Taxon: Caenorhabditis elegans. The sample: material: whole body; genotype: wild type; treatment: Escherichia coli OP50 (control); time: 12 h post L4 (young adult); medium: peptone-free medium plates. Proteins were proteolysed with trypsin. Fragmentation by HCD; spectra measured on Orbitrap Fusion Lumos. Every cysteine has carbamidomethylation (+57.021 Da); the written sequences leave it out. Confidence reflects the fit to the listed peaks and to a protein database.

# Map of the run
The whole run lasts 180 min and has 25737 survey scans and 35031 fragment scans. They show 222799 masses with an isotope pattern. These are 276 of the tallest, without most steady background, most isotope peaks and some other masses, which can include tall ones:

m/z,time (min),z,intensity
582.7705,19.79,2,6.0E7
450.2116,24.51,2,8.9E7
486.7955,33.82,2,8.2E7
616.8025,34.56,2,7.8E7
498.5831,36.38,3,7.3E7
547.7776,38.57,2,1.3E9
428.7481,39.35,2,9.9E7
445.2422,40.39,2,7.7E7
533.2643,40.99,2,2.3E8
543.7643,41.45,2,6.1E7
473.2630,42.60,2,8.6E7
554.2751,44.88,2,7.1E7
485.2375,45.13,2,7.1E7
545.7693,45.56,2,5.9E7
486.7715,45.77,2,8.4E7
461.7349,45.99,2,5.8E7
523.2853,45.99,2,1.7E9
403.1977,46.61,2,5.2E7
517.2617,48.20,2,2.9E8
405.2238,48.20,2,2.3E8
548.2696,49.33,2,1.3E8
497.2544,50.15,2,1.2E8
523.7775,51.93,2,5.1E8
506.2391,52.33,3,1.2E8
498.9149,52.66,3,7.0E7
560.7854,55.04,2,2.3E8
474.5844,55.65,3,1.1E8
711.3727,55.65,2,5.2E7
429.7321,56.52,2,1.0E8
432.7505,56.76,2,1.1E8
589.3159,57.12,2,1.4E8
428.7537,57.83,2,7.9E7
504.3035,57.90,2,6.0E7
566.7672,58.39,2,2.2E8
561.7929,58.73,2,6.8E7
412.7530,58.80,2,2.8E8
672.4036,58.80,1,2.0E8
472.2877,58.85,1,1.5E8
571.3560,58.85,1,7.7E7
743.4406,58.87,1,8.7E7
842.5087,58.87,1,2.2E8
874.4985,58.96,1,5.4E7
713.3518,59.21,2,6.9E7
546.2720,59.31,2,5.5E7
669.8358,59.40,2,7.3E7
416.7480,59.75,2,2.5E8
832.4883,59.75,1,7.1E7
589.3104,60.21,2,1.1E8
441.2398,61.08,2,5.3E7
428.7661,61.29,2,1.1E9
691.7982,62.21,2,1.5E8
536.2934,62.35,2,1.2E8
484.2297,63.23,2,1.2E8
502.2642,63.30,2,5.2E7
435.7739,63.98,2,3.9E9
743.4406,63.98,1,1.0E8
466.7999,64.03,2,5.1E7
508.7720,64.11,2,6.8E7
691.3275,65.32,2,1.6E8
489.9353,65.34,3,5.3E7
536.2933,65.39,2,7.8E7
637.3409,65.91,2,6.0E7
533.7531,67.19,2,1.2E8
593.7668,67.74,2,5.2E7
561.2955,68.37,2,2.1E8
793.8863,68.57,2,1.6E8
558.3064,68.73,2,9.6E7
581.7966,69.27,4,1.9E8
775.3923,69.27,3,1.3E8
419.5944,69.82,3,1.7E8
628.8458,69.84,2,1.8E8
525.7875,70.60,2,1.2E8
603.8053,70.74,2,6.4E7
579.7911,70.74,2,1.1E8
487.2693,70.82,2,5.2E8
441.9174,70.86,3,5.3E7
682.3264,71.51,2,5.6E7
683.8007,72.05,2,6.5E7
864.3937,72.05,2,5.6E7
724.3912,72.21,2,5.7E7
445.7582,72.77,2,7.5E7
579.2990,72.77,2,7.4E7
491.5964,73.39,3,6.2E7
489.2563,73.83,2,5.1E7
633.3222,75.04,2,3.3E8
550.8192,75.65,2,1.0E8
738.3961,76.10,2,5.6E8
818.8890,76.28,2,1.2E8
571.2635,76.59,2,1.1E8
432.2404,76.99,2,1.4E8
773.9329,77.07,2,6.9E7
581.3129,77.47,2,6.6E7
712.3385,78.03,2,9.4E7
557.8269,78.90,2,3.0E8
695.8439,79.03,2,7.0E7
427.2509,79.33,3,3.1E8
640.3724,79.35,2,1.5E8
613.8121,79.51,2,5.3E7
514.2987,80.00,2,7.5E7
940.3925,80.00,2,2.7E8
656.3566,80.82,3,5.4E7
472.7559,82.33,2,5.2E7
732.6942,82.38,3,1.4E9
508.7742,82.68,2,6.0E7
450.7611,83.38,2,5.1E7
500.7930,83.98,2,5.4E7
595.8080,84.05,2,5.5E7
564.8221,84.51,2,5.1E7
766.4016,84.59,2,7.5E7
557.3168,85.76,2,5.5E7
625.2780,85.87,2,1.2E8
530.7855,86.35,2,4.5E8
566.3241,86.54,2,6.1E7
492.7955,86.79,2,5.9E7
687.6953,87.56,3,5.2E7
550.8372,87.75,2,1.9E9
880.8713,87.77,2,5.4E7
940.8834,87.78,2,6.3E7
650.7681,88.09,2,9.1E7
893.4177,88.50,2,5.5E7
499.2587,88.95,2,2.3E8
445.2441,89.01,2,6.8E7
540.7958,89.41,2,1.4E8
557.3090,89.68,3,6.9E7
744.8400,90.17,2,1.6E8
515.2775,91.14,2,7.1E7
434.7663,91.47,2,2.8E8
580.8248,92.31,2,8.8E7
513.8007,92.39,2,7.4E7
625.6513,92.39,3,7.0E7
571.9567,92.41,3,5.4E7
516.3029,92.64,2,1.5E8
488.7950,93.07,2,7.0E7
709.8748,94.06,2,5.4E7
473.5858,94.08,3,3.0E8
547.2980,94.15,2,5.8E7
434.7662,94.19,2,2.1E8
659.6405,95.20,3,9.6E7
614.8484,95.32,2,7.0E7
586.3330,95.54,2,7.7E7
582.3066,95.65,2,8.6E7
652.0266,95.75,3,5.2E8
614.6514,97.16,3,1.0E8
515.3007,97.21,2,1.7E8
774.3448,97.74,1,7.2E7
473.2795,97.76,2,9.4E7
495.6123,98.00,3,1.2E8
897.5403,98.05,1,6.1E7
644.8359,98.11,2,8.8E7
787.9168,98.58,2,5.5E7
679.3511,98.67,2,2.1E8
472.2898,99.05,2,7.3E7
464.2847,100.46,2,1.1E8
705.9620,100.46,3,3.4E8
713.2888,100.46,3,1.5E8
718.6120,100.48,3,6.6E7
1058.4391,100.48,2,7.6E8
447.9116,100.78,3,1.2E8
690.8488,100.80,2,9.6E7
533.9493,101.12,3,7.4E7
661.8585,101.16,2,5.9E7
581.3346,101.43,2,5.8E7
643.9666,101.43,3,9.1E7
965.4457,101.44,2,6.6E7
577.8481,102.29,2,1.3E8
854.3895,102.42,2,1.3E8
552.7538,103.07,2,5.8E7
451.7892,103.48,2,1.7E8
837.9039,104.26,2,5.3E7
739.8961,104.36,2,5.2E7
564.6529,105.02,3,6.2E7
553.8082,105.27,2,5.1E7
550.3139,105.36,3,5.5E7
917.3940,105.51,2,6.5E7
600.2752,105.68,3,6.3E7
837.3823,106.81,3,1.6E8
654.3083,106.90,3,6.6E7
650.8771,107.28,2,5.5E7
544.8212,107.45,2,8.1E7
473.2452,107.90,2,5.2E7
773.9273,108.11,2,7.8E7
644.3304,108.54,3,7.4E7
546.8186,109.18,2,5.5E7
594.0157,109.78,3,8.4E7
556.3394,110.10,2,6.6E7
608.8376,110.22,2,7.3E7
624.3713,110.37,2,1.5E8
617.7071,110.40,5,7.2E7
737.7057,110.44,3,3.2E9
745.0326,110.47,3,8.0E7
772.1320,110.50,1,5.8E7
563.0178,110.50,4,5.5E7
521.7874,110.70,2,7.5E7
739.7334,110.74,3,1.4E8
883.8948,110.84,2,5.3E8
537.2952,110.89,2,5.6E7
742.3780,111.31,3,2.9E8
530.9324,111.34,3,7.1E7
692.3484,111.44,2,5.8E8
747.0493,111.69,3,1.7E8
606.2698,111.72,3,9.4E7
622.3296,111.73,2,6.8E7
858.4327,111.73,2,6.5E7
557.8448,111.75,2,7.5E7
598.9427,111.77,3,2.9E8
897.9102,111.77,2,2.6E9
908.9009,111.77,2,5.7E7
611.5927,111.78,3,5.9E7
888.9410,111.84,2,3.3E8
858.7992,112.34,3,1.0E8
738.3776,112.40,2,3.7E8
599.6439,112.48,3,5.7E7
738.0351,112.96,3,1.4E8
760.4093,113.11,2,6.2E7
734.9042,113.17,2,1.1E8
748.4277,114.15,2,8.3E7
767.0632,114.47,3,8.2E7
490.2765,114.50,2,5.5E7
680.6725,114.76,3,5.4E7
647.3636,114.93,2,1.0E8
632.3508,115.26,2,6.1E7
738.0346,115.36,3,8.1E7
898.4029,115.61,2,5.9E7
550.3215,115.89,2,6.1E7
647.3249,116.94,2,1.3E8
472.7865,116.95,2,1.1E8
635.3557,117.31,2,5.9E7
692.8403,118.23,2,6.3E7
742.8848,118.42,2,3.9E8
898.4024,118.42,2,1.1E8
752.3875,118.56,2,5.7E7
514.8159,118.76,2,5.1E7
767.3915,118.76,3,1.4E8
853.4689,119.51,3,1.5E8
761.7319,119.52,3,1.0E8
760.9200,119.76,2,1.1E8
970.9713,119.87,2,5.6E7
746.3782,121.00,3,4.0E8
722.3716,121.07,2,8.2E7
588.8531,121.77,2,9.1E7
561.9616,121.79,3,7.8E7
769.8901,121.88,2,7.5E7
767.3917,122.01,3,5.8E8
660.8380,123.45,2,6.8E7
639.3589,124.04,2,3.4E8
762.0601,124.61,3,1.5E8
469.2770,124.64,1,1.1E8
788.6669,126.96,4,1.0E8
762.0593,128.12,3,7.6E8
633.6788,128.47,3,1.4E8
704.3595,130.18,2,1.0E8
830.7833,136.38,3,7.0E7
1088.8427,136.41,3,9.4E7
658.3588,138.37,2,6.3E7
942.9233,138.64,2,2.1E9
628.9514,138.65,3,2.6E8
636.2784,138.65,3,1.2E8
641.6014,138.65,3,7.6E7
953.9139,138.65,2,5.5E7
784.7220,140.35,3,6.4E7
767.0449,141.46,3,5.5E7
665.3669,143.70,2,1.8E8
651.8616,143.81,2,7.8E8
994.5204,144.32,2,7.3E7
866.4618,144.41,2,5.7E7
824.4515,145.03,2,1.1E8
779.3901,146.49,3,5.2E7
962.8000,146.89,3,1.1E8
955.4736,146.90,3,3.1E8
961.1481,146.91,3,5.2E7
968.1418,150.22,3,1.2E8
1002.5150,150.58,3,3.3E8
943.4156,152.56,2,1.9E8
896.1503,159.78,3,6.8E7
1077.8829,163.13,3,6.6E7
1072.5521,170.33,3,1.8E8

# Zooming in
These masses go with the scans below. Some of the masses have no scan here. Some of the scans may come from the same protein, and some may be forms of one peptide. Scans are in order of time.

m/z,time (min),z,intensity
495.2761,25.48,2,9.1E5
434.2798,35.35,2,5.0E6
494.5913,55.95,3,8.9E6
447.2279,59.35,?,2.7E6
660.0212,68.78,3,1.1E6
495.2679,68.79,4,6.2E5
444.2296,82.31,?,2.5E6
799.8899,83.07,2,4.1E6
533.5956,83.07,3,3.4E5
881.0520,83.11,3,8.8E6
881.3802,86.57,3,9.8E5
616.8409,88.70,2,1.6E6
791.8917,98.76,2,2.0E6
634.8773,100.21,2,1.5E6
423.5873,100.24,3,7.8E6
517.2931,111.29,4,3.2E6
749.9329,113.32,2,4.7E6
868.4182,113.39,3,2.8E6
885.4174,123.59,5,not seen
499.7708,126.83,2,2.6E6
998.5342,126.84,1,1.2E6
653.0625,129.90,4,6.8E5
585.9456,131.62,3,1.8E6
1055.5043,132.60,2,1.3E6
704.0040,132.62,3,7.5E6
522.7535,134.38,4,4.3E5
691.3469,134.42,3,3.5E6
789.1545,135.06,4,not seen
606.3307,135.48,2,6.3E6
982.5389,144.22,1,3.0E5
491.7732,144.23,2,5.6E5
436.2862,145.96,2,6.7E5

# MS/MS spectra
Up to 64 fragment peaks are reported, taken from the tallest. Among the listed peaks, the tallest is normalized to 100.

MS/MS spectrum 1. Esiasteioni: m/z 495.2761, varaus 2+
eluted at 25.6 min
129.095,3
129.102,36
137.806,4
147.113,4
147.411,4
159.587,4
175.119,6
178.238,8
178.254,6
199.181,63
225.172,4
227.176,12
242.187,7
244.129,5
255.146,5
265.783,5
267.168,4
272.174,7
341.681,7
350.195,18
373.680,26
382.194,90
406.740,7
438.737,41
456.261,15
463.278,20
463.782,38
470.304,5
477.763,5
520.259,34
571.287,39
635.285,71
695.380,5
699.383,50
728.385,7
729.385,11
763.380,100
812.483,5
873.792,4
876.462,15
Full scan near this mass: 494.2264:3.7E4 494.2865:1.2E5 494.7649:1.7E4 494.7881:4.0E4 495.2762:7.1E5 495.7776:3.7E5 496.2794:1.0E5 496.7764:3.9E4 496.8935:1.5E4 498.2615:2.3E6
Proposed sequence: LLKDTM(ox)PR - 0.99
Identified fragments: y6+ = 763.38; y6++ = 382.19; y5+ = 635.29; a2+ = 199.18; y6-CH4SO+ = 699.38; y7++ = 438.74; y5-CH4SO+ = 571.29; y4+ = 520.26; y6-NH3++ = 373.68; precursor-CH4SO++ = 463.28; y6-CH4SO++ = 350.20; y4-CH4SO+ = 456.26; y7+ = 876.46; b2+ = 227.18; LK internal = 242.19; y2+ = 272.17; y7-CH4SO++ = 406.74; y1+ = 175.12; b4+ = 470.30; y2-NH3+ = 255.15; KD internal = 244.13

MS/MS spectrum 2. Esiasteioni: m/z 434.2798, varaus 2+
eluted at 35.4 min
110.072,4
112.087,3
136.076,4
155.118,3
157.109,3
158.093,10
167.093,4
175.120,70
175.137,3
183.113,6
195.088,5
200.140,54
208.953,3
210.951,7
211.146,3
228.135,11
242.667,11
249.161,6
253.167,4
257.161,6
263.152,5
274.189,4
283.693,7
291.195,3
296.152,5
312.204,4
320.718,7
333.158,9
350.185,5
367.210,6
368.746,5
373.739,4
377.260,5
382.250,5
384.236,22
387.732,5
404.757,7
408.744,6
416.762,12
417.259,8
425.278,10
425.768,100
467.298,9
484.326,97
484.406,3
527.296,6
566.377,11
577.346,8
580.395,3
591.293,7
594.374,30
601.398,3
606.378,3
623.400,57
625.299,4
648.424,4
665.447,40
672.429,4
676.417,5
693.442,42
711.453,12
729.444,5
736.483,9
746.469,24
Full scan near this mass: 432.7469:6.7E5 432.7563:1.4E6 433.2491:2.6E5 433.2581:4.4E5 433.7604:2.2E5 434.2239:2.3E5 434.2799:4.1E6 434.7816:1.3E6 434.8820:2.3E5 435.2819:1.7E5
Proposed sequence: NIRPLVR - 0.98
Identified fragments: precursor-NH3++ = 425.77; y4+ = 484.33; y1+ = 175.12; y5-NH3+ = 623.40; a2+ = 200.14; b6+ = 693.44; a6+ = 665.45; b5+ = 594.37; b3+ = 384.24; b2+ = 228.14; a5+ = 566.38; y4++ = 242.67; y1-NH3+ = 158.09; precursor-H2O++ = 425.28; y4-NH3+ = 467.30; y6-NH3+ = 736.48; b5-NH3+ = 577.35; y5++ = 320.72; b3-NH3+ = 367.21; y2-NH3+ = 257.16; b6-NH3+ = 676.42; y6-NH3++ = 368.75; y6++ = 377.26; y2+ = 274.19; y5-NH3++ = 312.20; y1-H2O+ = 157.11; imm R-NH3 = 112.09; PL internal = 211.15

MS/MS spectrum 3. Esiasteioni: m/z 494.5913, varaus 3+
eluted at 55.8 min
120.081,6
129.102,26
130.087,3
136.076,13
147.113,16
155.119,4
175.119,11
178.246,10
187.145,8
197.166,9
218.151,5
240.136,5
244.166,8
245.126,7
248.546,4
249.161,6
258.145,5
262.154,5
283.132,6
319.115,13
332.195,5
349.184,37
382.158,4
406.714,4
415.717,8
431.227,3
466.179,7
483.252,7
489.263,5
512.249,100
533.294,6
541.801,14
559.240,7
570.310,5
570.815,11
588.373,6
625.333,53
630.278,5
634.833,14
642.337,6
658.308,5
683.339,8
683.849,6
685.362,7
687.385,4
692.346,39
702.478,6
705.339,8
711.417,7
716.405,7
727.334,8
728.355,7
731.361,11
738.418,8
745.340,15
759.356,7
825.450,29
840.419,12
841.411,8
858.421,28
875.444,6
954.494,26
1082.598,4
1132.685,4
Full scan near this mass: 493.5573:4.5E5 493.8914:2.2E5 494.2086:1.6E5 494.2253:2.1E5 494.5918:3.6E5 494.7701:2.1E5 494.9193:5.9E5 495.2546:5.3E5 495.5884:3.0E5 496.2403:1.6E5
Proposed sequence: VNGEKESIIYSSR - 0.99
Identified fragments: y4+ = 512.25; y5+ = 625.33; y3+ = 349.18; y7+ = 825.45; y8+ = 954.49; y9++ = 541.80; y11++ = 634.83; imm Y = 136.08; b8-NH3+ = 840.42; y1+ = 175.12; b7-NH3+ = 727.33; y12-NH3++ = 683.34; y6+ = 738.42; y2-NH3+ = 245.13; EK-H2O internal = 240.14; y2+ = 262.15; EK internal = 258.15; y9+ = 1082.60

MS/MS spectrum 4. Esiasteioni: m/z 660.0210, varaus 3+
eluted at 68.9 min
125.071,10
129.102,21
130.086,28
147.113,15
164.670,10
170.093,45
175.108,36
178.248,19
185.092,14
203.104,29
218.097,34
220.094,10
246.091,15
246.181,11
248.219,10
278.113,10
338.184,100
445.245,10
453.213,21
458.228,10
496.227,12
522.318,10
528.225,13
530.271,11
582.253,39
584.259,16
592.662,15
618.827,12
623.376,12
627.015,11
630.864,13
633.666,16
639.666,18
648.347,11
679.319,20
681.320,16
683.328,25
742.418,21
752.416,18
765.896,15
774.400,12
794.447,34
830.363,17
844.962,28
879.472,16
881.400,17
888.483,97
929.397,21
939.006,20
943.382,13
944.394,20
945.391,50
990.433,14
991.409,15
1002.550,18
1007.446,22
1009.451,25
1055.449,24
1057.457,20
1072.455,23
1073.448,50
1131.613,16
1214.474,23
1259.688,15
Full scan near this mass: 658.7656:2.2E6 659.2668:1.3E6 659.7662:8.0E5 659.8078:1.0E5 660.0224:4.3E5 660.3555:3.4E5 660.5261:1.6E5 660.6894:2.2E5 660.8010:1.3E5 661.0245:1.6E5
Proposed sequence: TTSTSQLKEIHETLYVK - 0.99
Identified fragments: y15++ = 888.48; a2+ = 175.11; y13++ = 794.45; b2+ = 203.10; y14++ = 844.96; y1-NH3+ = 130.09; y12-NH3++ = 742.42; y1-H2O+ = 129.10; y16++ = 939.01; y6+ = 752.42; y8+ = 1002.55; y9+ = 1131.61; y15-H2O++ = 879.47; y1+ = 147.11; y10+ = 1259.69; b2-H2O+ = 185.09; y5+ = 623.38; y2+ = 246.18; y7++ = 445.25
Further peaks fit a co-eluting peptide: NMQDM(ox)VEDYR/2 at m/z 658.77, with b2+ = 246.09; y2+ = 338.18; y3+ = 453.21; y4+ = 582.25; y5+ = 681.32; y7+ = 943.38

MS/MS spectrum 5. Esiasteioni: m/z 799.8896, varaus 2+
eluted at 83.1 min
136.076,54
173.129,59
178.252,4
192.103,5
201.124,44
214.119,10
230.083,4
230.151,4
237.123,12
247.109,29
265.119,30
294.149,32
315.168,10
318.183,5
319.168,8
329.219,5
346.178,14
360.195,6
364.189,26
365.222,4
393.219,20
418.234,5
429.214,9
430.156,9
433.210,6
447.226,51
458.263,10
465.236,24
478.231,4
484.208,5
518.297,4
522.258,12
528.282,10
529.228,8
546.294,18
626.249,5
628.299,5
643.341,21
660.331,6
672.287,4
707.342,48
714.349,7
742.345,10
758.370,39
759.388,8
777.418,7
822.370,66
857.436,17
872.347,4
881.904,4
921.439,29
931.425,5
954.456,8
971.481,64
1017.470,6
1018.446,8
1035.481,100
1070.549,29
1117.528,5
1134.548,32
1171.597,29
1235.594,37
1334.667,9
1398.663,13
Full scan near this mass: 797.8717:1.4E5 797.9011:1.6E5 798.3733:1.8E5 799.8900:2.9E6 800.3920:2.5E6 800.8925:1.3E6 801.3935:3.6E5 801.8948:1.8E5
Proposed sequence: SLYTVNVN(deam)GQEVM(ox)K - 0.99
Identified fragments: y9+ = 1035.48; y7+ = 822.37; y9-CH4SO+ = 971.48; a2+ = 173.13; imm Y = 136.08; b4-H2O+ = 447.23; y6+ = 707.34; b2+ = 201.12; y7-CH4SO+ = 758.37; y11+ = 1235.59; y10+ = 1134.55; y2+ = 294.15; YT internal = 265.12; y11-CH4SO+ = 1171.60; y8+ = 921.44; YT-H2O internal = 247.11; y10-CH4SO+ = 1070.55; b3+ = 364.19; b4+ = 465.24; y6-CH4SO+ = 643.34; y3+ = 393.22; b5-H2O+ = 546.29; y8-CH4SO+ = 857.44; b3-H2O+ = 346.18; y12+ = 1398.66; YT-CO internal = 237.12; y4+ = 522.26; y4-CH4SO+ = 458.26; VN internal = 214.12; TVN internal = 315.17; y12-CH4SO+ = 1334.67; N(deam)GQE internal = 430.16; b7+ = 777.42; y9-H2O+ = 1017.47; y3-CH4SO+ = 329.22; y10-NH3+ = 1117.53; y2-CH4SO+ = 230.15; YTVN internal = 478.23

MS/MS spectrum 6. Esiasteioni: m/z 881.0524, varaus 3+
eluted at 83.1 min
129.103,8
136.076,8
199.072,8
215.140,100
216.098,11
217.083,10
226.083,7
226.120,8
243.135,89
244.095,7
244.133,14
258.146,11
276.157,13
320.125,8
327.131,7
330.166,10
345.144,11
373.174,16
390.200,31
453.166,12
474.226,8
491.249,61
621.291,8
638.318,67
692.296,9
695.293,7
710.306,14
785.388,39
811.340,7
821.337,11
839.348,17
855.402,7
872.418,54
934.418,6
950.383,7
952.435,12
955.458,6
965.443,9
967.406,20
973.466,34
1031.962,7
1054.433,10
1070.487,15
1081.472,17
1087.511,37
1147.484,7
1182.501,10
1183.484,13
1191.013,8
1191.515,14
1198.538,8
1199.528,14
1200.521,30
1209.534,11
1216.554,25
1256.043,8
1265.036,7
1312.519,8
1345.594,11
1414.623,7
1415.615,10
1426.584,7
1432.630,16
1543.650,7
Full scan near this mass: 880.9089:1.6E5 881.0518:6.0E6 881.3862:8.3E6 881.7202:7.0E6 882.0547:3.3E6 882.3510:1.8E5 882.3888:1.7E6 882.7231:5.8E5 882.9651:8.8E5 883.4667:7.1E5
Proposed sequence: IESSYDKEEQSEENTSFFTNEK - 0.99
Identified fragments: a2+ = 215.14; b2+ = 243.14; y5+ = 638.32; y4+ = 491.25; y7+ = 872.42; y6+ = 785.39; y9+ = 1087.51; y8+ = 973.47; y3+ = 390.20; y10+ = 1216.55; b9+ = 1081.47; y12+ = 1432.63; y3-NH3+ = 373.17; y9-NH3+ = 1070.49; b10-H2O+ = 1191.52; y10-NH3+ = 1199.53; DK internal = 244.13; y2+ = 276.16; b8+ = 952.44; SSYD internal = 453.17; QS internal = 216.10; b10+ = 1209.53; y11+ = 1345.59; y2-H2O+ = 258.15; EQS internal = 345.14; y12-NH3+ = 1415.62; ES internal = 217.08; b3+ = 330.17; ES-H2O internal = 199.07; y4-NH3+ = 474.23; imm Y = 136.08; y1-H2O+ = 129.10; y5-NH3+ = 621.29; y10-H2O+ = 1198.54; y20-H2O++ = 1191.01; y12-H2O+ = 1414.62; EN-H2O internal = 226.08; EQS-H2O internal = 327.13; b6+ = 695.29; EN internal = 244.10; y13-NH3+ = 1543.65; b8-H2O+ = 934.42; y8-H2O+ = 955.46

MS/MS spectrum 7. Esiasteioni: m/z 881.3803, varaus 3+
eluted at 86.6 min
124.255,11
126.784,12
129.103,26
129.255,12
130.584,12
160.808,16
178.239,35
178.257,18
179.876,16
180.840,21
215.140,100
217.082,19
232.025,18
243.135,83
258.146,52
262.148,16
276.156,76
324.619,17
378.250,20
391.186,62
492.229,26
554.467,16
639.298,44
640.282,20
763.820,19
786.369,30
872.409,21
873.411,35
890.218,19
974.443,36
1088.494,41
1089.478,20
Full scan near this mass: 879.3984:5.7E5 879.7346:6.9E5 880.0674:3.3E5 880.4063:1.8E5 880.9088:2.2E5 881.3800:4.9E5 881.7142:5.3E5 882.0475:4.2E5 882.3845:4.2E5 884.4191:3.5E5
Against scan 6, the neutral mass is about 0.98 Da heavier. Shared peaks include scan 6's b2+ and y2+. Moved by the same mass: scan 6's y3+ to 391.19, y4+ to 492.23, y5+ to 639.30, y6+ to 786.37, y7+ to 873.41.
Proposed sequence: IESSYDKEEQSEENTSFFTN(deam)EK - 0.90
Identified fragments: a2+ = 215.14; b2+ = 243.14; y2+ = 276.16; y3+ = 391.19; y2-H2O+ = 258.15; y5+ = 639.30; y9+ = 1088.49; y8+ = 974.44; y7+ = 873.41; y6+ = 786.37; y4+ = 492.23; y1-H2O+ = 129.10; b11-NH3++ = 640.28; ES internal = 217.08

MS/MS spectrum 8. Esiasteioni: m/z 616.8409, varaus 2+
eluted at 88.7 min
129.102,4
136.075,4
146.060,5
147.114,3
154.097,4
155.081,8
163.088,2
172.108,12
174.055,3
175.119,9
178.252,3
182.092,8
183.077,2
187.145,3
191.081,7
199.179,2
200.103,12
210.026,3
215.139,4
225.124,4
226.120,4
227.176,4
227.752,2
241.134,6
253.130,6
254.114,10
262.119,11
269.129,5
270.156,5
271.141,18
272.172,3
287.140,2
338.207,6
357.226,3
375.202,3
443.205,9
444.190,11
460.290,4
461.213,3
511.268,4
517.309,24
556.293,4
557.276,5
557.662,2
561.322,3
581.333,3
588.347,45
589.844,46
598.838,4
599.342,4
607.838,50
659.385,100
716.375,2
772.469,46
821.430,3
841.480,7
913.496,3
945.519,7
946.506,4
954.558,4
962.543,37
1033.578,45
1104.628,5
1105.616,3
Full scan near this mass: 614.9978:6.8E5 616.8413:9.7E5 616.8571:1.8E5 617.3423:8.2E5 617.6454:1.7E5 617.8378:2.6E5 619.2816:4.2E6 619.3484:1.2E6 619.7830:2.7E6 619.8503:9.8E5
Proposed sequence: QAAW(kyn)LAAGSVVR - 0.90
Identified fragments: y7+ = 659.39; precursor-H2O++ = 607.84; y8+ = 772.47; y10+ = 1033.58; y6+ = 588.35; y9+ = 962.54; y5+ = 517.31; b3+ = 271.14; b2+ = 200.10; a2+ = 172.11; b4-NH3+ = 444.19; AW(kyn) internal = 262.12; b3-NH3+ = 254.11; b4-H2O+ = 443.21; y1+ = 175.12; b2-H2O+ = 182.09; y9-NH3+ = 945.52; b3-H2O+ = 253.13; b5-NH3+ = 557.28; y11+ = 1104.63; y4+ = 460.29; b5-H2O+ = 556.29; b4+ = 461.21; AW(kyn)L internal = 375.20; b2-NH3+ = 183.08; b7+ = 716.38

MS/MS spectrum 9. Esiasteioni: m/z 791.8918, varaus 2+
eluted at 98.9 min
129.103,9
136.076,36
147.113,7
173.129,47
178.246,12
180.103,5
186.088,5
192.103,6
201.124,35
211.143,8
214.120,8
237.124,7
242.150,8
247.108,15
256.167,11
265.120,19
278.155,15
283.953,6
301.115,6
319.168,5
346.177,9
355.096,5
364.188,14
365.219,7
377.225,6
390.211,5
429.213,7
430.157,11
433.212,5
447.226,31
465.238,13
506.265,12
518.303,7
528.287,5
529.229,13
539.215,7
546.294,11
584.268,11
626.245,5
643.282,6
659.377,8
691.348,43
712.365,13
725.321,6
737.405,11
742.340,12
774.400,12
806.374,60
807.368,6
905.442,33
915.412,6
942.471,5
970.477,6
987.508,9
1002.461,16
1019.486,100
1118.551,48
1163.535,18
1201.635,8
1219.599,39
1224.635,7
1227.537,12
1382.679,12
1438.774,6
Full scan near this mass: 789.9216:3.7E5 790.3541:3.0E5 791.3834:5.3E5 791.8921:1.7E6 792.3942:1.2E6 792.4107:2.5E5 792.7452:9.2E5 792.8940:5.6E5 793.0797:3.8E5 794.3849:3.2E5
Compared with scan 5, this peptide measures about 16.00 Da lighter. The peaks in common include that scan's b2+, b3+ and b4+. Moved by the same mass: scan 5's y2+ to 278.16, y3+ to 377.23, y4+ to 506.27, y6+ to 691.35, y7+ to 806.37.
Proposed sequence: SLYTVNVN(deam)GQEVMK - 0.99
Identified fragments: y9+ = 1019.49; y7+ = 806.37; y10+ = 1118.55; a2+ = 173.13; y6+ = 691.35; y11+ = 1219.60; imm Y = 136.08; b2+ = 201.12; y8+ = 905.44; b4-H2O+ = 447.23; YT internal = 265.12; y9-NH3+ = 1002.46; y2+ = 278.16; YT-H2O internal = 247.11; b3+ = 364.19; b4+ = 465.24; y4+ = 506.27; y12+ = 1382.68; b5-H2O+ = 546.29; N(deam)GQE internal = 430.16; y1-H2O+ = 129.10; b3-H2O+ = 346.18; VN internal = 214.12; y1+ = 147.11; YT-CO internal = 237.12; N(deam)GQ internal = 301.12; y3+ = 377.23; GQ internal = 186.09

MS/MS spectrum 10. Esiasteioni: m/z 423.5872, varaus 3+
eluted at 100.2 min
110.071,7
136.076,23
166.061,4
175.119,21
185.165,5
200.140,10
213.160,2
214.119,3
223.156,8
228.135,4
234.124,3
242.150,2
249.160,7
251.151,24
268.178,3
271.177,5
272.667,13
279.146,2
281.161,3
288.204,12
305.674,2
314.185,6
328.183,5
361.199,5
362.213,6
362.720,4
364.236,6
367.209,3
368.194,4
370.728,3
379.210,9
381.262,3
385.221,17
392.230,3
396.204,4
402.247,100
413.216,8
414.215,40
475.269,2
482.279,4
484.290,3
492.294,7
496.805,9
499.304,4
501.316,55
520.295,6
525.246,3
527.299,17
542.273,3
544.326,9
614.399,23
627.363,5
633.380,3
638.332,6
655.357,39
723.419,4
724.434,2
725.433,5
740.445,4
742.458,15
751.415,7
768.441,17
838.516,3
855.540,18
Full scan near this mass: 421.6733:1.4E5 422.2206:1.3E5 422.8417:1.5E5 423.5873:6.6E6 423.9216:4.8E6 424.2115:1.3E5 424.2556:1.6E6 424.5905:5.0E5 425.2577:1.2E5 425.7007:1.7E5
Proposed sequence: YIHLQLVNIR - 0.99
Identified fragments: y3+ = 402.25; y4+ = 501.32; b3+ = 414.22; b5+ = 655.36; IH internal = 251.15; y5+ = 614.40; imm Y = 136.08; y1+ = 175.12; y7+ = 855.54; y3-NH3+ = 385.22; b6+ = 768.44; b4+ = 527.30; y6+ = 742.46; y2+ = 288.20; NI-CO internal = 200.14; y8++ = 496.81; HLQ internal = 379.21; IH-CO internal = 223.16; imm H = 110.07; b6-NH3+ = 751.42; IHLQ internal = 492.29; a2+ = 249.16; b5-NH3+ = 638.33; IHL internal = 364.24; y2-NH3+ = 271.18; a5+ = 627.36; LV-CO internal = 185.17; y6-NH3+ = 725.43; b5++ = 328.18; a6+ = 740.45; NI internal = 228.14; a4+ = 499.30; b3-H2O+ = 396.20; b8-H2O++ = 482.28; y4-NH3+ = 484.29; VN internal = 214.12; y7-NH3+ = 838.52; LV internal = 213.16; LQ internal = 242.15

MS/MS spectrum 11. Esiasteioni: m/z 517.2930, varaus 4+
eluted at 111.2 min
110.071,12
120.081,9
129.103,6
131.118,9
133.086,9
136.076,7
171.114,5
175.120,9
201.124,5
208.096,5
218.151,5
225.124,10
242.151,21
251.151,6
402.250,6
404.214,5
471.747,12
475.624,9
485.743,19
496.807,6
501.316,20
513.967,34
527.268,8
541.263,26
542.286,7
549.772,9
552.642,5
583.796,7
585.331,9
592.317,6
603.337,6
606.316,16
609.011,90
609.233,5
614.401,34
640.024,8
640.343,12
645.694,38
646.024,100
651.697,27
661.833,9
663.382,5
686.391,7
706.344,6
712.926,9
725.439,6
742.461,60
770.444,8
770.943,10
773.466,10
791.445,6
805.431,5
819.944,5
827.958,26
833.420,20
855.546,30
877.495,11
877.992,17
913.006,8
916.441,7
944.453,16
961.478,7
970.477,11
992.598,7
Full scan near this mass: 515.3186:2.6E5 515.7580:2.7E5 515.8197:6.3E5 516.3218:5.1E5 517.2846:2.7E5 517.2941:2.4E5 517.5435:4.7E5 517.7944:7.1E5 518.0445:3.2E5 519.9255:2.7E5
Relative to scan 10, the neutral mass is about 797.40 Da heavier. Recurring here: scan 10's y1+, y3+, y4+, y5+, y6+, y7+ and y8++.
Proposed sequence: IQAVDDRYIHLQLVNIR - 0.99
Identified fragments: y15+++ = 609.01; y6+ = 742.46; y12+++ = 513.97; y5+ = 614.40; y7+ = 855.55; y16+++ = 651.70; y13++ = 827.96; b2+ = 242.15; y4+ = 501.32; y14++ M+1 = 877.99; b10++ = 606.32; b8-NH3+ = 944.45; imm H = 110.07; y14++ = 877.50; b2-NH3+ = 225.12; y12++ M+1 = 770.94; y14+++ = 585.33; y11++ = 712.93; y11+++ = 475.62; y1+ = 175.12; y15++ = 913.01; y12++ = 770.44; b8+ = 961.48; y8+ = 992.60; imm Y = 136.08; y8++ = 496.81; y3+ = 402.25; y6-NH3+ = 725.44; IH internal = 251.15; AV internal = 171.11

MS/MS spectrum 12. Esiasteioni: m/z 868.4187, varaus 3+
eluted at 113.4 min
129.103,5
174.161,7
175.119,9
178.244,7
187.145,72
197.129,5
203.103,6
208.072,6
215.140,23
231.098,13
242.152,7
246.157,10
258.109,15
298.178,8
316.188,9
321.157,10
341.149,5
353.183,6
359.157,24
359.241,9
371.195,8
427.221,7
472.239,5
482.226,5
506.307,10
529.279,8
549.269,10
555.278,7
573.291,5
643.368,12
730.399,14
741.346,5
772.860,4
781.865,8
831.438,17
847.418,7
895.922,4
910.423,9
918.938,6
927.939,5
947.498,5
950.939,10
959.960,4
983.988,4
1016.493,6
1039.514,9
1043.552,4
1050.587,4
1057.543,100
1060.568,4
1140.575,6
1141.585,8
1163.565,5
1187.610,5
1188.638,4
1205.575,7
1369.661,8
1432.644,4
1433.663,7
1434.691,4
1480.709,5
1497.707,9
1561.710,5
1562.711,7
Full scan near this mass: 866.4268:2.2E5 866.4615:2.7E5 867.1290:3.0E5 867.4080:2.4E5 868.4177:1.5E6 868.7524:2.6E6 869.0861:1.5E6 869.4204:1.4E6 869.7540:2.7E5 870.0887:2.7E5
Proposed sequence: TITEQIQEVENNM(ox)PETSHFLAR - 0.99
Identified fragments: y9+ = 1057.54; a2+ = 187.15; TEQ internal = 359.16; b2+ = 215.14; EQ internal = 258.11; y6+ = 730.40; TE internal = 231.10; y5+ = 643.37; y4+ = 506.31; y2+ = 246.16; y16-NH3++ = 950.94; y1+ = 175.12; b3+ = 316.19; y13-CH4SO+ = 1497.71; y3+ = 359.24; y10-CH4SO+ M+1 = 1141.59; EQI internal = 371.20; y9++ = 529.28; b3-H2O+ = 298.18; b5-H2O+ = 555.28; QI internal = 242.15; b4-H2O+ = 427.22; y13+ M+1 = 1562.71; TE-CO internal = 203.10; EQI-H2O internal = 353.18; y10-CH4SO+ = 1140.58; b5+ = 573.29; b2-H2O+ = 197.13; y13+ = 1561.71; y8-NH3++ = 472.24

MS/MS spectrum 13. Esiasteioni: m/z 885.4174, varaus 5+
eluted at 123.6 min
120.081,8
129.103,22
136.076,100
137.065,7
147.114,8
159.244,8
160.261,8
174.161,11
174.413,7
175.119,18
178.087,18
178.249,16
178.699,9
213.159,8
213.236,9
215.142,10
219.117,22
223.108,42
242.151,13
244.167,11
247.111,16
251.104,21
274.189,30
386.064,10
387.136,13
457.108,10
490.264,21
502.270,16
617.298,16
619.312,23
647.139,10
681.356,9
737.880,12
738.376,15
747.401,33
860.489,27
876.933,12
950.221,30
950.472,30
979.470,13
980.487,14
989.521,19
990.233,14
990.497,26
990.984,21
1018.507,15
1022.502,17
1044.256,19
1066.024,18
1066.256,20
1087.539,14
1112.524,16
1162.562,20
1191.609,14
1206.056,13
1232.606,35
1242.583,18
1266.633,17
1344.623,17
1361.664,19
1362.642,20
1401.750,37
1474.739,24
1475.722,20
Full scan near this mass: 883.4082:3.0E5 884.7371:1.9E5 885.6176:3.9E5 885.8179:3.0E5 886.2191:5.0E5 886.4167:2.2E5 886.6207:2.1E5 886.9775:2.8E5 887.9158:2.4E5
Proposed sequence: YSSECPECEKDTELIRPQTVYTYVLENEELKESEVR - 0.90
Identified fragments: imm Y = 136.08; a2+ = 223.11; y10+ = 1232.61; y6+ = 747.40; y2+ = 274.19; y7+ = 860.49; y12+ = 1474.74; y5+ = 619.31; y4+ = 490.26; b2+ = 251.10; y33+++ = 1362.64; y11+ = 1361.66; y8+ = 989.52; y1+ = 175.12; y11-NH3+ = 1344.62; y12++ M+1 = 738.38; ECP internal = 387.14; y12++ = 737.88

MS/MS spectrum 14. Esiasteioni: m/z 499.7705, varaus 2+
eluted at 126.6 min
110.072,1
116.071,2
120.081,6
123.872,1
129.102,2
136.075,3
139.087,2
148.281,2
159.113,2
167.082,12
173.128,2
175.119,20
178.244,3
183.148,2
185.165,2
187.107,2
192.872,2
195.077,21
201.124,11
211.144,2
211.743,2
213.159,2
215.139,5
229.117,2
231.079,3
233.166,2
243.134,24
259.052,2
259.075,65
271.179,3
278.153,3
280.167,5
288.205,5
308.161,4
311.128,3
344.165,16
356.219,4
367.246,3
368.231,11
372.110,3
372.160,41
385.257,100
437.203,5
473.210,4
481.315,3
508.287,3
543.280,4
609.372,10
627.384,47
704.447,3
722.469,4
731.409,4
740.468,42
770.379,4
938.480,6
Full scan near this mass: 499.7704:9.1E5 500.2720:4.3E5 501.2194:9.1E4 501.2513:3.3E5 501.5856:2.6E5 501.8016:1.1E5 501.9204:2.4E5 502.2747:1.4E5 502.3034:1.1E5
Proposed sequence: (pyro)-QM(ox)LELPLR - 0.99
Identified fragments: y3+ = 385.26; b2+ = 259.08; y5+ = 627.38; y6+ = 740.47; b3+ = 372.16; LE internal = 243.13; b2-CH4SO+ = 195.08; y1+ = 175.12; a3+ = 344.17; y3-NH3+ = 368.23; y5-H2O+ = 609.37; b4-CH4SO+ = 437.20; LE-CO internal = 215.14; y2+ = 288.21; b3-CH4SO+ = 308.16; LEL internal = 356.22; y3-H2O+ = 367.25; a2+ = 231.08; y4-NH3+ = 481.32; y2-NH3+ = 271.18; LP-CO internal = 183.15; LP internal = 211.14

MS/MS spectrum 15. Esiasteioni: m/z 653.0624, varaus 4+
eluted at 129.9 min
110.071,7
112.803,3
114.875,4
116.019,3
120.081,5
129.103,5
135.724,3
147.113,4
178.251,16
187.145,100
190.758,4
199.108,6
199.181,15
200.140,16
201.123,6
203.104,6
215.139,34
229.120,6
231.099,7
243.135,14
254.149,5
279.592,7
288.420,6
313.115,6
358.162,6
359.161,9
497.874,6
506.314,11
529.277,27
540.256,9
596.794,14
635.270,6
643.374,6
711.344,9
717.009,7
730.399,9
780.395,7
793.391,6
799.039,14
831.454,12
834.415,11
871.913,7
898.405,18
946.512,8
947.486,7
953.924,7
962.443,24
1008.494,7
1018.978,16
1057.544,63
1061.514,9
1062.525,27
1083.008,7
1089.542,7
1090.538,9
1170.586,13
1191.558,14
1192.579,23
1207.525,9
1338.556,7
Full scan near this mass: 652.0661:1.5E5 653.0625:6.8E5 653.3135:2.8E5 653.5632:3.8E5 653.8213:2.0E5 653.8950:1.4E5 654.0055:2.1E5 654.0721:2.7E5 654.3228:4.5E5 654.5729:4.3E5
Proposed sequence: TITEQIQEVENNMPETSHFLAR with a sodium ion in place of a proton (+21.982 Da); the site is not settled - 0.40
Identified fragments: a2+ = 187.15; y9+ = 1057.54; b2+ = 215.14; y9++ = 529.28; y16++ = 962.44; y15++ = 898.41; y17++ = 1018.98; y20+++ = 799.04; y10-H2O+ = 1170.59; y7+ = 831.45; y4+ = 506.31; y6+ = 730.40; y18++ = 1083.01; TE internal = 231.10; imm H = 110.07; y16-NH3++ = 953.92; VE-CO internal = 201.12; y5+ = 643.37; VE internal = 229.12; TE-CO internal = 203.10; imm F = 120.08

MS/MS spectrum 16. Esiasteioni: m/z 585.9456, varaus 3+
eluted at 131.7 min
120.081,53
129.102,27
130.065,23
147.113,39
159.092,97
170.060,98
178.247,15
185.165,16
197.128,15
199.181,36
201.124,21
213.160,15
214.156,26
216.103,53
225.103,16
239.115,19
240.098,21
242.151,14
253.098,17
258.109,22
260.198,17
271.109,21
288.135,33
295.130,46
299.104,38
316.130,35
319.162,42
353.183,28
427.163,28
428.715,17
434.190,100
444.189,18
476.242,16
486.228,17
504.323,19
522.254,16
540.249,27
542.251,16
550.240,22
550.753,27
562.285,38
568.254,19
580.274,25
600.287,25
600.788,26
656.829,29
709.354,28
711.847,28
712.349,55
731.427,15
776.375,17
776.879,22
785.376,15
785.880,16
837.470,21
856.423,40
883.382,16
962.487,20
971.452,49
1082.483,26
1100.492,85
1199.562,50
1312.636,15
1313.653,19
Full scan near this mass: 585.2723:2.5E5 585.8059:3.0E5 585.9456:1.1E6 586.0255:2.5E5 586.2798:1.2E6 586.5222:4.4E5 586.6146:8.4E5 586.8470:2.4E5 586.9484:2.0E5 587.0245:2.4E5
Proposed sequence: WEQLVEDFFKN(deam)GDK - 0.99
Identified fragments: y4+ = 434.19; imm W = 159.09; y9+ = 1100.49; y12-NH3++ = 712.35; imm F = 120.08; y10+ = 1199.56; y8+ = 971.45; y3+ = 319.16; y7+ = 856.42; y1+ = 147.11; y5+ = 562.29; b2+ = 316.13; a2+ = 288.14; y11++ = 656.83; y6+ = 709.35; b3-NH3+ = 427.16; y12-H2O++ = 711.85; y9++ = 550.75; y1-H2O+ = 129.10; b4-NH3+ = 540.25; QL-CO internal = 214.16; y9-H2O+ = 1082.48; y10++ M+1 = 600.79; precursor-NH3+++ = 580.27; y10++ = 600.29; EQ internal = 258.11; y13-H2O++ M+1 = 776.88; EQ-H2O internal = 240.10; b3+ = 444.19; y13-H2O++ = 776.38; y7++ = 428.72; y8++ = 486.23; b7-NH3+ = 883.38; LV-CO internal = 185.17; LV internal = 213.16; y11+ = 1312.64; QL internal = 242.15

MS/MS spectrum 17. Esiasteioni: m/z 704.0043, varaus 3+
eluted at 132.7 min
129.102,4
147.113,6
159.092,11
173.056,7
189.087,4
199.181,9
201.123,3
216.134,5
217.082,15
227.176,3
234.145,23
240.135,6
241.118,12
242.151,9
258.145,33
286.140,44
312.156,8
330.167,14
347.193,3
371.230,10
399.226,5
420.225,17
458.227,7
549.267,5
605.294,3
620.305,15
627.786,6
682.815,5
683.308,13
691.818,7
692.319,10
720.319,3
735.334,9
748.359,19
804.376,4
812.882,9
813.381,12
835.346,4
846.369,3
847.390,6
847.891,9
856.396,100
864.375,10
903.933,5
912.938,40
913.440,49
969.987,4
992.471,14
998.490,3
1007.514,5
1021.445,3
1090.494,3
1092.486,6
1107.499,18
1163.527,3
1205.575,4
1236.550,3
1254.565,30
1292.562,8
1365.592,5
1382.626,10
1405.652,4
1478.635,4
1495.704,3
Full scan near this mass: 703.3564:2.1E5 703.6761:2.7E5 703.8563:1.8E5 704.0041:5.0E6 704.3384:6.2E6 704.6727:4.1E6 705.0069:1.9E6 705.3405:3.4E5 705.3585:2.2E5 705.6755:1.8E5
Proposed sequence: N(deam)GLISELQFDKEDAEWSK - 0.95
Identified fragments: y14++ = 856.40; y15++ M+1 = 913.44; b3+ = 286.14; y15++ = 912.94; a3+ = 258.15; y10+ = 1254.57; y2+ = 234.15; y12++ = 748.36; y9+ = 1107.50; y3+ = 420.23; SE internal = 217.08; y5+ = 620.31; ISE internal = 330.17; y8+ = 992.47; y11-NH3++ = 683.31; y13++ M+1 = 813.38; imm W = 159.09; y7+ = 864.38; a4+ = 371.23; y11++ M+1 = 692.32; y11+ = 1382.63; y14-NH3++ = 847.89; y6+ = 735.33; y13++ = 812.88; LQ internal = 242.15; LI-CO internal = 199.18; ISE-H2O internal = 312.16; y11++ = 691.82; SELQ internal = 458.23; b2+ = 173.06; y14-H2O++ = 847.39; y10++ = 627.79; y1+ = 147.11; y15-H2O++ = 903.93; y11-NH3+ = 1365.59; y2-H2O+ = 216.13; y4+ = 549.27; y11-H2O++ = 682.82; b4+ = 399.23; y1-H2O+ = 129.10; SE-CO internal = 189.09; y10-H2O+ = 1236.55; y7-H2O+ = 846.37; LI internal = 227.18; IS internal = 201.12; y12+ = 1495.70

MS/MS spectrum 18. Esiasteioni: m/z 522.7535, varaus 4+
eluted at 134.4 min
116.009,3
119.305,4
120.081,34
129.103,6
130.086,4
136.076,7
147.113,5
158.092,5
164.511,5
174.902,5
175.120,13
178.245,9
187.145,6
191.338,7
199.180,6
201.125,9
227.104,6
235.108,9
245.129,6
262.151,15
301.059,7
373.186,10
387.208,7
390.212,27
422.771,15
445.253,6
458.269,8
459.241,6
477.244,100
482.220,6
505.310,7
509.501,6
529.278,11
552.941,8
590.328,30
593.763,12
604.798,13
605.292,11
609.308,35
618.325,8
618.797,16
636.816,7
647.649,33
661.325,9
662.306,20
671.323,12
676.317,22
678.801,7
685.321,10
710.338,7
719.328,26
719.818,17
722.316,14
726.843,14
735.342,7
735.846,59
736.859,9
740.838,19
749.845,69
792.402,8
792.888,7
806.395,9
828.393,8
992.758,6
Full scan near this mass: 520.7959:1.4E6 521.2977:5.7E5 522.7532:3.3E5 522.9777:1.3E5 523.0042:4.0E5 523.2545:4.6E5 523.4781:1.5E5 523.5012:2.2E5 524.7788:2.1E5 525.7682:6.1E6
Proposed sequence: FDGLVLSGLPSASSELSQSR and a calcium ion in place of two protons (+37.947 Da), position not fixed by the fragments - 0.40
Identified fragments: y4+ = 477.24; imm F = 120.08; y5+ = 590.33; y3+ = 390.21; y2+ = 262.15; y14++ = 722.32; y1+ = 175.12; y11++ = 593.76; y3-NH3+ = 373.19; a2+ = 235.11; y16++ = 828.39; y13++ = 678.80; y1-NH3+ = 158.09

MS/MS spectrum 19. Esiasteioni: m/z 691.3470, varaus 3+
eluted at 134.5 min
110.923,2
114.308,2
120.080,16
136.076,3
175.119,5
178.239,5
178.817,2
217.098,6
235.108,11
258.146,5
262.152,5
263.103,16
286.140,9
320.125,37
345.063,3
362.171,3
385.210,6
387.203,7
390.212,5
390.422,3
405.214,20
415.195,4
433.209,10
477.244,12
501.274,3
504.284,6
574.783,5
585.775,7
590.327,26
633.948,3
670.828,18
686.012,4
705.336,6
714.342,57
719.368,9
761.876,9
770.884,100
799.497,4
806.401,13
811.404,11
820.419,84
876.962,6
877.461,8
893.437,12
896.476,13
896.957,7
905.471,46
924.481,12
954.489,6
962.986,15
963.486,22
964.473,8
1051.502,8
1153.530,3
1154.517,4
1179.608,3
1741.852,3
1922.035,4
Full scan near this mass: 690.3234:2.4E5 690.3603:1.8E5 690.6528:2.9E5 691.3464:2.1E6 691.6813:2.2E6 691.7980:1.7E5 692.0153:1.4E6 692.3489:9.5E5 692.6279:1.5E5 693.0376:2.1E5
Proposed sequence: not identified

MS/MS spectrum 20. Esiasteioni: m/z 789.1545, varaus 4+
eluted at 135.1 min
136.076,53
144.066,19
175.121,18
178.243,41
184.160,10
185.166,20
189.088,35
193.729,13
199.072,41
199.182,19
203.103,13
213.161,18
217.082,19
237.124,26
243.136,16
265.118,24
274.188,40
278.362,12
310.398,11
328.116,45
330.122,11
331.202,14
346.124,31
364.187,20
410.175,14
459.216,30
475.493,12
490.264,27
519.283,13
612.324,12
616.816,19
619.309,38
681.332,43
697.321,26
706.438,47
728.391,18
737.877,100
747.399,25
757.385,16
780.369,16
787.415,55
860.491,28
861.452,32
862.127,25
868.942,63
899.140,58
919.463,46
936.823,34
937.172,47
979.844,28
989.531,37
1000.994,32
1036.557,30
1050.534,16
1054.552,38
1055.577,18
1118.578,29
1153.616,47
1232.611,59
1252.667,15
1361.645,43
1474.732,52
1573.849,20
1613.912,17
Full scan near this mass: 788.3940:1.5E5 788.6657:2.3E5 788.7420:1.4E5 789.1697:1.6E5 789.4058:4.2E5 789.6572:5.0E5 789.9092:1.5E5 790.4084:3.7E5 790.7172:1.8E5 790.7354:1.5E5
Compared with scan 13, the neutral mass is about 1269.46 Da lighter. Recurring here: that scan's y5+, y6+, y7+, y8+, y10+, y11+, y12+ and y12++.
Proposed sequence: DTELIRPQTVYTYVLENEELKESEVR - 0.99
Identified fragments: y12++ = 737.88; y14++ = 868.94; y10+ = 1232.61; y22+++ = 899.14; y13++ = 787.42; imm Y = 136.08; y12+ = 1474.73; b10+ = 1153.62; y15++ = 919.46; b3-H2O+ = 328.12; y11++ = 681.33; y11+ = 1361.65; b2-H2O+ = 199.07; y2+ = 274.19; y5+ = 619.31; b9+ = 1054.55; y8+ = 989.53; a2+ = 189.09; y23+++ = 936.82; y16++ = 1000.99; y21+++ = 861.45; b3+ = 346.12; b9-H2O+ = 1036.56; b4+ = 459.22; y9+ = 1118.58; y24+++ = 979.84; y7+ = 860.49; y4+ = 490.26; y4-NH3++ = 237.12; y6+ = 747.40; YT internal = 265.12; VL-CO internal = 185.17; TVY internal = 364.19; b2+ = 217.08; y10++ = 616.82; y1+ = 175.12; VL internal = 213.16; b6+ = 728.39; y17++ = 1050.53; EL internal = 243.14

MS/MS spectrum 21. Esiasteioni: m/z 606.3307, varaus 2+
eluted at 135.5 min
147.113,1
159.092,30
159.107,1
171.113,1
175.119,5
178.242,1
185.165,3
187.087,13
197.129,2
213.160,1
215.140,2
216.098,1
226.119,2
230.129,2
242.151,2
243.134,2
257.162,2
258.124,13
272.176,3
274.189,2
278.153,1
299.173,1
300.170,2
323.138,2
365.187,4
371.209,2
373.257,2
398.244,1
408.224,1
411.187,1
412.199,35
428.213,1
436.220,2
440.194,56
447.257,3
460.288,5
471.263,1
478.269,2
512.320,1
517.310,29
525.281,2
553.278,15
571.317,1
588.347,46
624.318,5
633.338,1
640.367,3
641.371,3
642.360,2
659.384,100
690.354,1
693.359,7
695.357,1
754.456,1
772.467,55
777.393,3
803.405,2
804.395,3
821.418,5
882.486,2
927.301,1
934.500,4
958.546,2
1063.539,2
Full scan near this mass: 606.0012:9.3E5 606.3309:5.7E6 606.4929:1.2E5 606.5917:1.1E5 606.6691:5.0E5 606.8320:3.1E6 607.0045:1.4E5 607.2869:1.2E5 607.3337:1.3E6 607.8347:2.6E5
Against scan 8, this peptide measures about 21.02 Da lighter. Shared peaks include scan 8's y1+, y4+, y5+, y6+, y7+ and y8+. Shifted by that mass: scan 8's b4+ to 440.19, b7+ to 695.36.
Proposed sequence: (pyro)-QAAWLAAGSVVR - 0.99
Identified fragments: y7+ = 659.38; b4+ = 440.19; y8+ = 772.47; y6+ = 588.35; a4+ = 412.20; imm W = 159.09; y5+ = 517.31; b5+ = 553.28; AW internal = 258.12; b6+ = 624.32; y1+ = 175.12; y4+ = 460.29; WL-CO internal = 272.18; y7-H2O+ = 641.37; y2-NH3+ = 257.16; WL internal = 300.17; y7-NH3+ = 642.36; AW-CO internal = 230.13; a3+ = 226.12; y2+ = 274.19; AWL internal = 371.21; y3+ = 373.26; a5+ = 525.28; y9+ = 958.55; y8-H2O+ = 754.46; y6-NH3+ = 571.32; y9-NH3++ = 471.26; AGS internal = 216.10; b7+ = 695.36

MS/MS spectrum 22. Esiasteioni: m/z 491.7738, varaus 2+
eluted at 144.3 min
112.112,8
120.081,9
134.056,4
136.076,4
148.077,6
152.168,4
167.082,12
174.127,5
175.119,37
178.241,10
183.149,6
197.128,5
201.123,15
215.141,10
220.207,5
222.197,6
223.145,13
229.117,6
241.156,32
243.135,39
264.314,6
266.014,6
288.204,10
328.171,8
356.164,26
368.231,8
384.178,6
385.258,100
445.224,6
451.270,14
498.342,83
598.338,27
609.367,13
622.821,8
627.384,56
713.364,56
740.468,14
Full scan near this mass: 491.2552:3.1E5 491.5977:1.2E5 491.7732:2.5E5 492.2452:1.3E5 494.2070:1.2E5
Compared with scan 14, the neutral mass is about 15.99 Da lighter. Shared peaks include scan 14's y1+, y2+, y3+, y5+ and y6+. Shifted by that mass: scan 14's b3+ to 356.16.
Proposed sequence: (pyro)-QMLELPLR - 0.99
Identified fragments: y3+ = 385.26; y4+ = 498.34; y5+ = 627.38; LE internal = 243.14; y1+ = 175.12; b3+ = 356.16; y6+ = 740.47; y5-H2O+ = 609.37; LE-CO internal = 215.14; y2+ = 288.20; y3-NH3+ = 368.23; a3+ = 328.17

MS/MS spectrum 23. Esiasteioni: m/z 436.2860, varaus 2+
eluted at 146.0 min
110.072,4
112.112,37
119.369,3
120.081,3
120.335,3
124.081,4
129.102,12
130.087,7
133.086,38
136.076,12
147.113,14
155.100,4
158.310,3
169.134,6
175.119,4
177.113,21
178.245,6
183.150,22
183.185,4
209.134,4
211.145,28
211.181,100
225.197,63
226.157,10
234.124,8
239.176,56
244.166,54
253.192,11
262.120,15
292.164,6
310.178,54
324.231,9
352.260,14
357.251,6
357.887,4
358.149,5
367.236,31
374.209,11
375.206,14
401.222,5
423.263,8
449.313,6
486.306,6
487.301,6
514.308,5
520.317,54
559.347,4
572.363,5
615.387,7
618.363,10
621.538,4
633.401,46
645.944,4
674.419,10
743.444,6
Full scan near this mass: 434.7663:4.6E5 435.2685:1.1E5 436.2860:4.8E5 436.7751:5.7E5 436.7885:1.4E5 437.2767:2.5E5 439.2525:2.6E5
Proposed sequence: (+26)-VLLPIYK - 0.85
Identified fragments: a2+ = 211.18; b2+ = 239.18; y2+ = 310.18; y4+ = 520.32; y5+ = 633.40; LP internal = 211.15; LP-CO internal = 183.15; b3+ = 352.26; y1+ = 147.11; y1-H2O+ = 129.10; imm Y = 136.08; PIY internal = 374.21; LLP internal = 324.23; y3+ = 423.26; y1-NH3+ = 130.09; b4+ = 449.31; y2-H2O+ = 292.16

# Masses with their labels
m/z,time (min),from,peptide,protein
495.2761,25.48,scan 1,LLKDTM(ox)PR,vit-2 (or a close relative)
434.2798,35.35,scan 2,NIRPLVR,vit-2 (or a close relative)
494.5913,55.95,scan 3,VNGEKESIIYSSR,vit-2 (or a close relative)
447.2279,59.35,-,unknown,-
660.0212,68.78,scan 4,TTSTSQLKEIHETLYVK,vit-2 (or a close relative)
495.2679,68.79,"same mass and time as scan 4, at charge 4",TTSTSQLKEIHETLYVK,vit-2 (or a close relative)
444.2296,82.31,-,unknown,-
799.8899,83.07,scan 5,SLYTVNVN(deam)GQEVM(ox)K,vit-2 (or a close relative)
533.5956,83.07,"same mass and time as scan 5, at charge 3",SLYTVNVN(deam)GQEVM(ox)K,vit-2 (or a close relative)
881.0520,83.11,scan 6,IESSYDKEEQSEENTSFFTNEK,vit-2 (or a close relative)
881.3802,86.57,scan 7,IESSYDKEEQSEENTSFFTN(deam)EK,vit-2 (or a close relative)
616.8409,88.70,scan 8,QAAW(kyn)LAAGSVVR,vit-2
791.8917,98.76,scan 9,SLYTVNVN(deam)GQEVMK,vit-2 (or a close relative)
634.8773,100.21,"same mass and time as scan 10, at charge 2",YIHLQLVNIR,vit-2
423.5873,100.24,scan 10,YIHLQLVNIR,vit-2
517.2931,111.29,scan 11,IQAVDDRYIHLQLVNIR,vit-2
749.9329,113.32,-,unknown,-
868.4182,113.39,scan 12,TITEQIQEVENNM(ox)PETSHFLAR,vit-2
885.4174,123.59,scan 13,YSSECPECEKDTELIRPQTVYTYVLENEELKESEVR,vit-2
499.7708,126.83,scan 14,(pyro)-QM(ox)LELPLR,vit-2
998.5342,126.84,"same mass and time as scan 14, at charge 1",(pyro)-QM(ox)LELPLR,vit-2
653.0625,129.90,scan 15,"TITEQIQEVENNMPETSHFLAR and a sodium ion in place of a proton (+21.982 Da), position not fixed by the fragments (only a guess)","vit-2, if the peptide is right"
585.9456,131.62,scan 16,WEQLVEDFFKN(deam)GDK,vit-2 (or a close relative)
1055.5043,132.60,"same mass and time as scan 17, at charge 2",N(deam)GLISELQFDKEDAEWSK,vit-2
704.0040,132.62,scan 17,N(deam)GLISELQFDKEDAEWSK,vit-2
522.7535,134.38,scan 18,"FDGLVLSGLPSASSELSQSR, carrying a calcium ion in place of two protons (+37.947 Da) at an undetermined site (only a guess)","vit-2, if the peptide is right"
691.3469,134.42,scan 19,unknown,-
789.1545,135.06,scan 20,DTELIRPQTVYTYVLENEELKESEVR,vit-2
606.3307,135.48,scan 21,(pyro)-QAAWLAAGSVVR,vit-2
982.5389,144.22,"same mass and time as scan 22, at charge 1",(pyro)-QMLELPLR,vit-2
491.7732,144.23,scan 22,(pyro)-QMLELPLR,vit-2
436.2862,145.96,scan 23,(+26)-VLLPIYK,vit-2 (or a close relative)

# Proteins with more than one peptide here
- Scans 1, 2, 3, 4, 5, 6, 7, 8, 9, 10, 11, 12, 13, 14, 16, 17, 20, 21, 22 and 23: 16 peptides of Vitellogenin-2 (vit-2, P05690). These scans cover residues 60-76, 105-112, 117-134, 158-179, 221-270, 292-318, 338-359, 366-382, 457-468, 475-481, 550-557 and 562-568 of its 1613 residues. 8 of the peptides could also come from a close relative. Scans 15 and 18 may belong here too.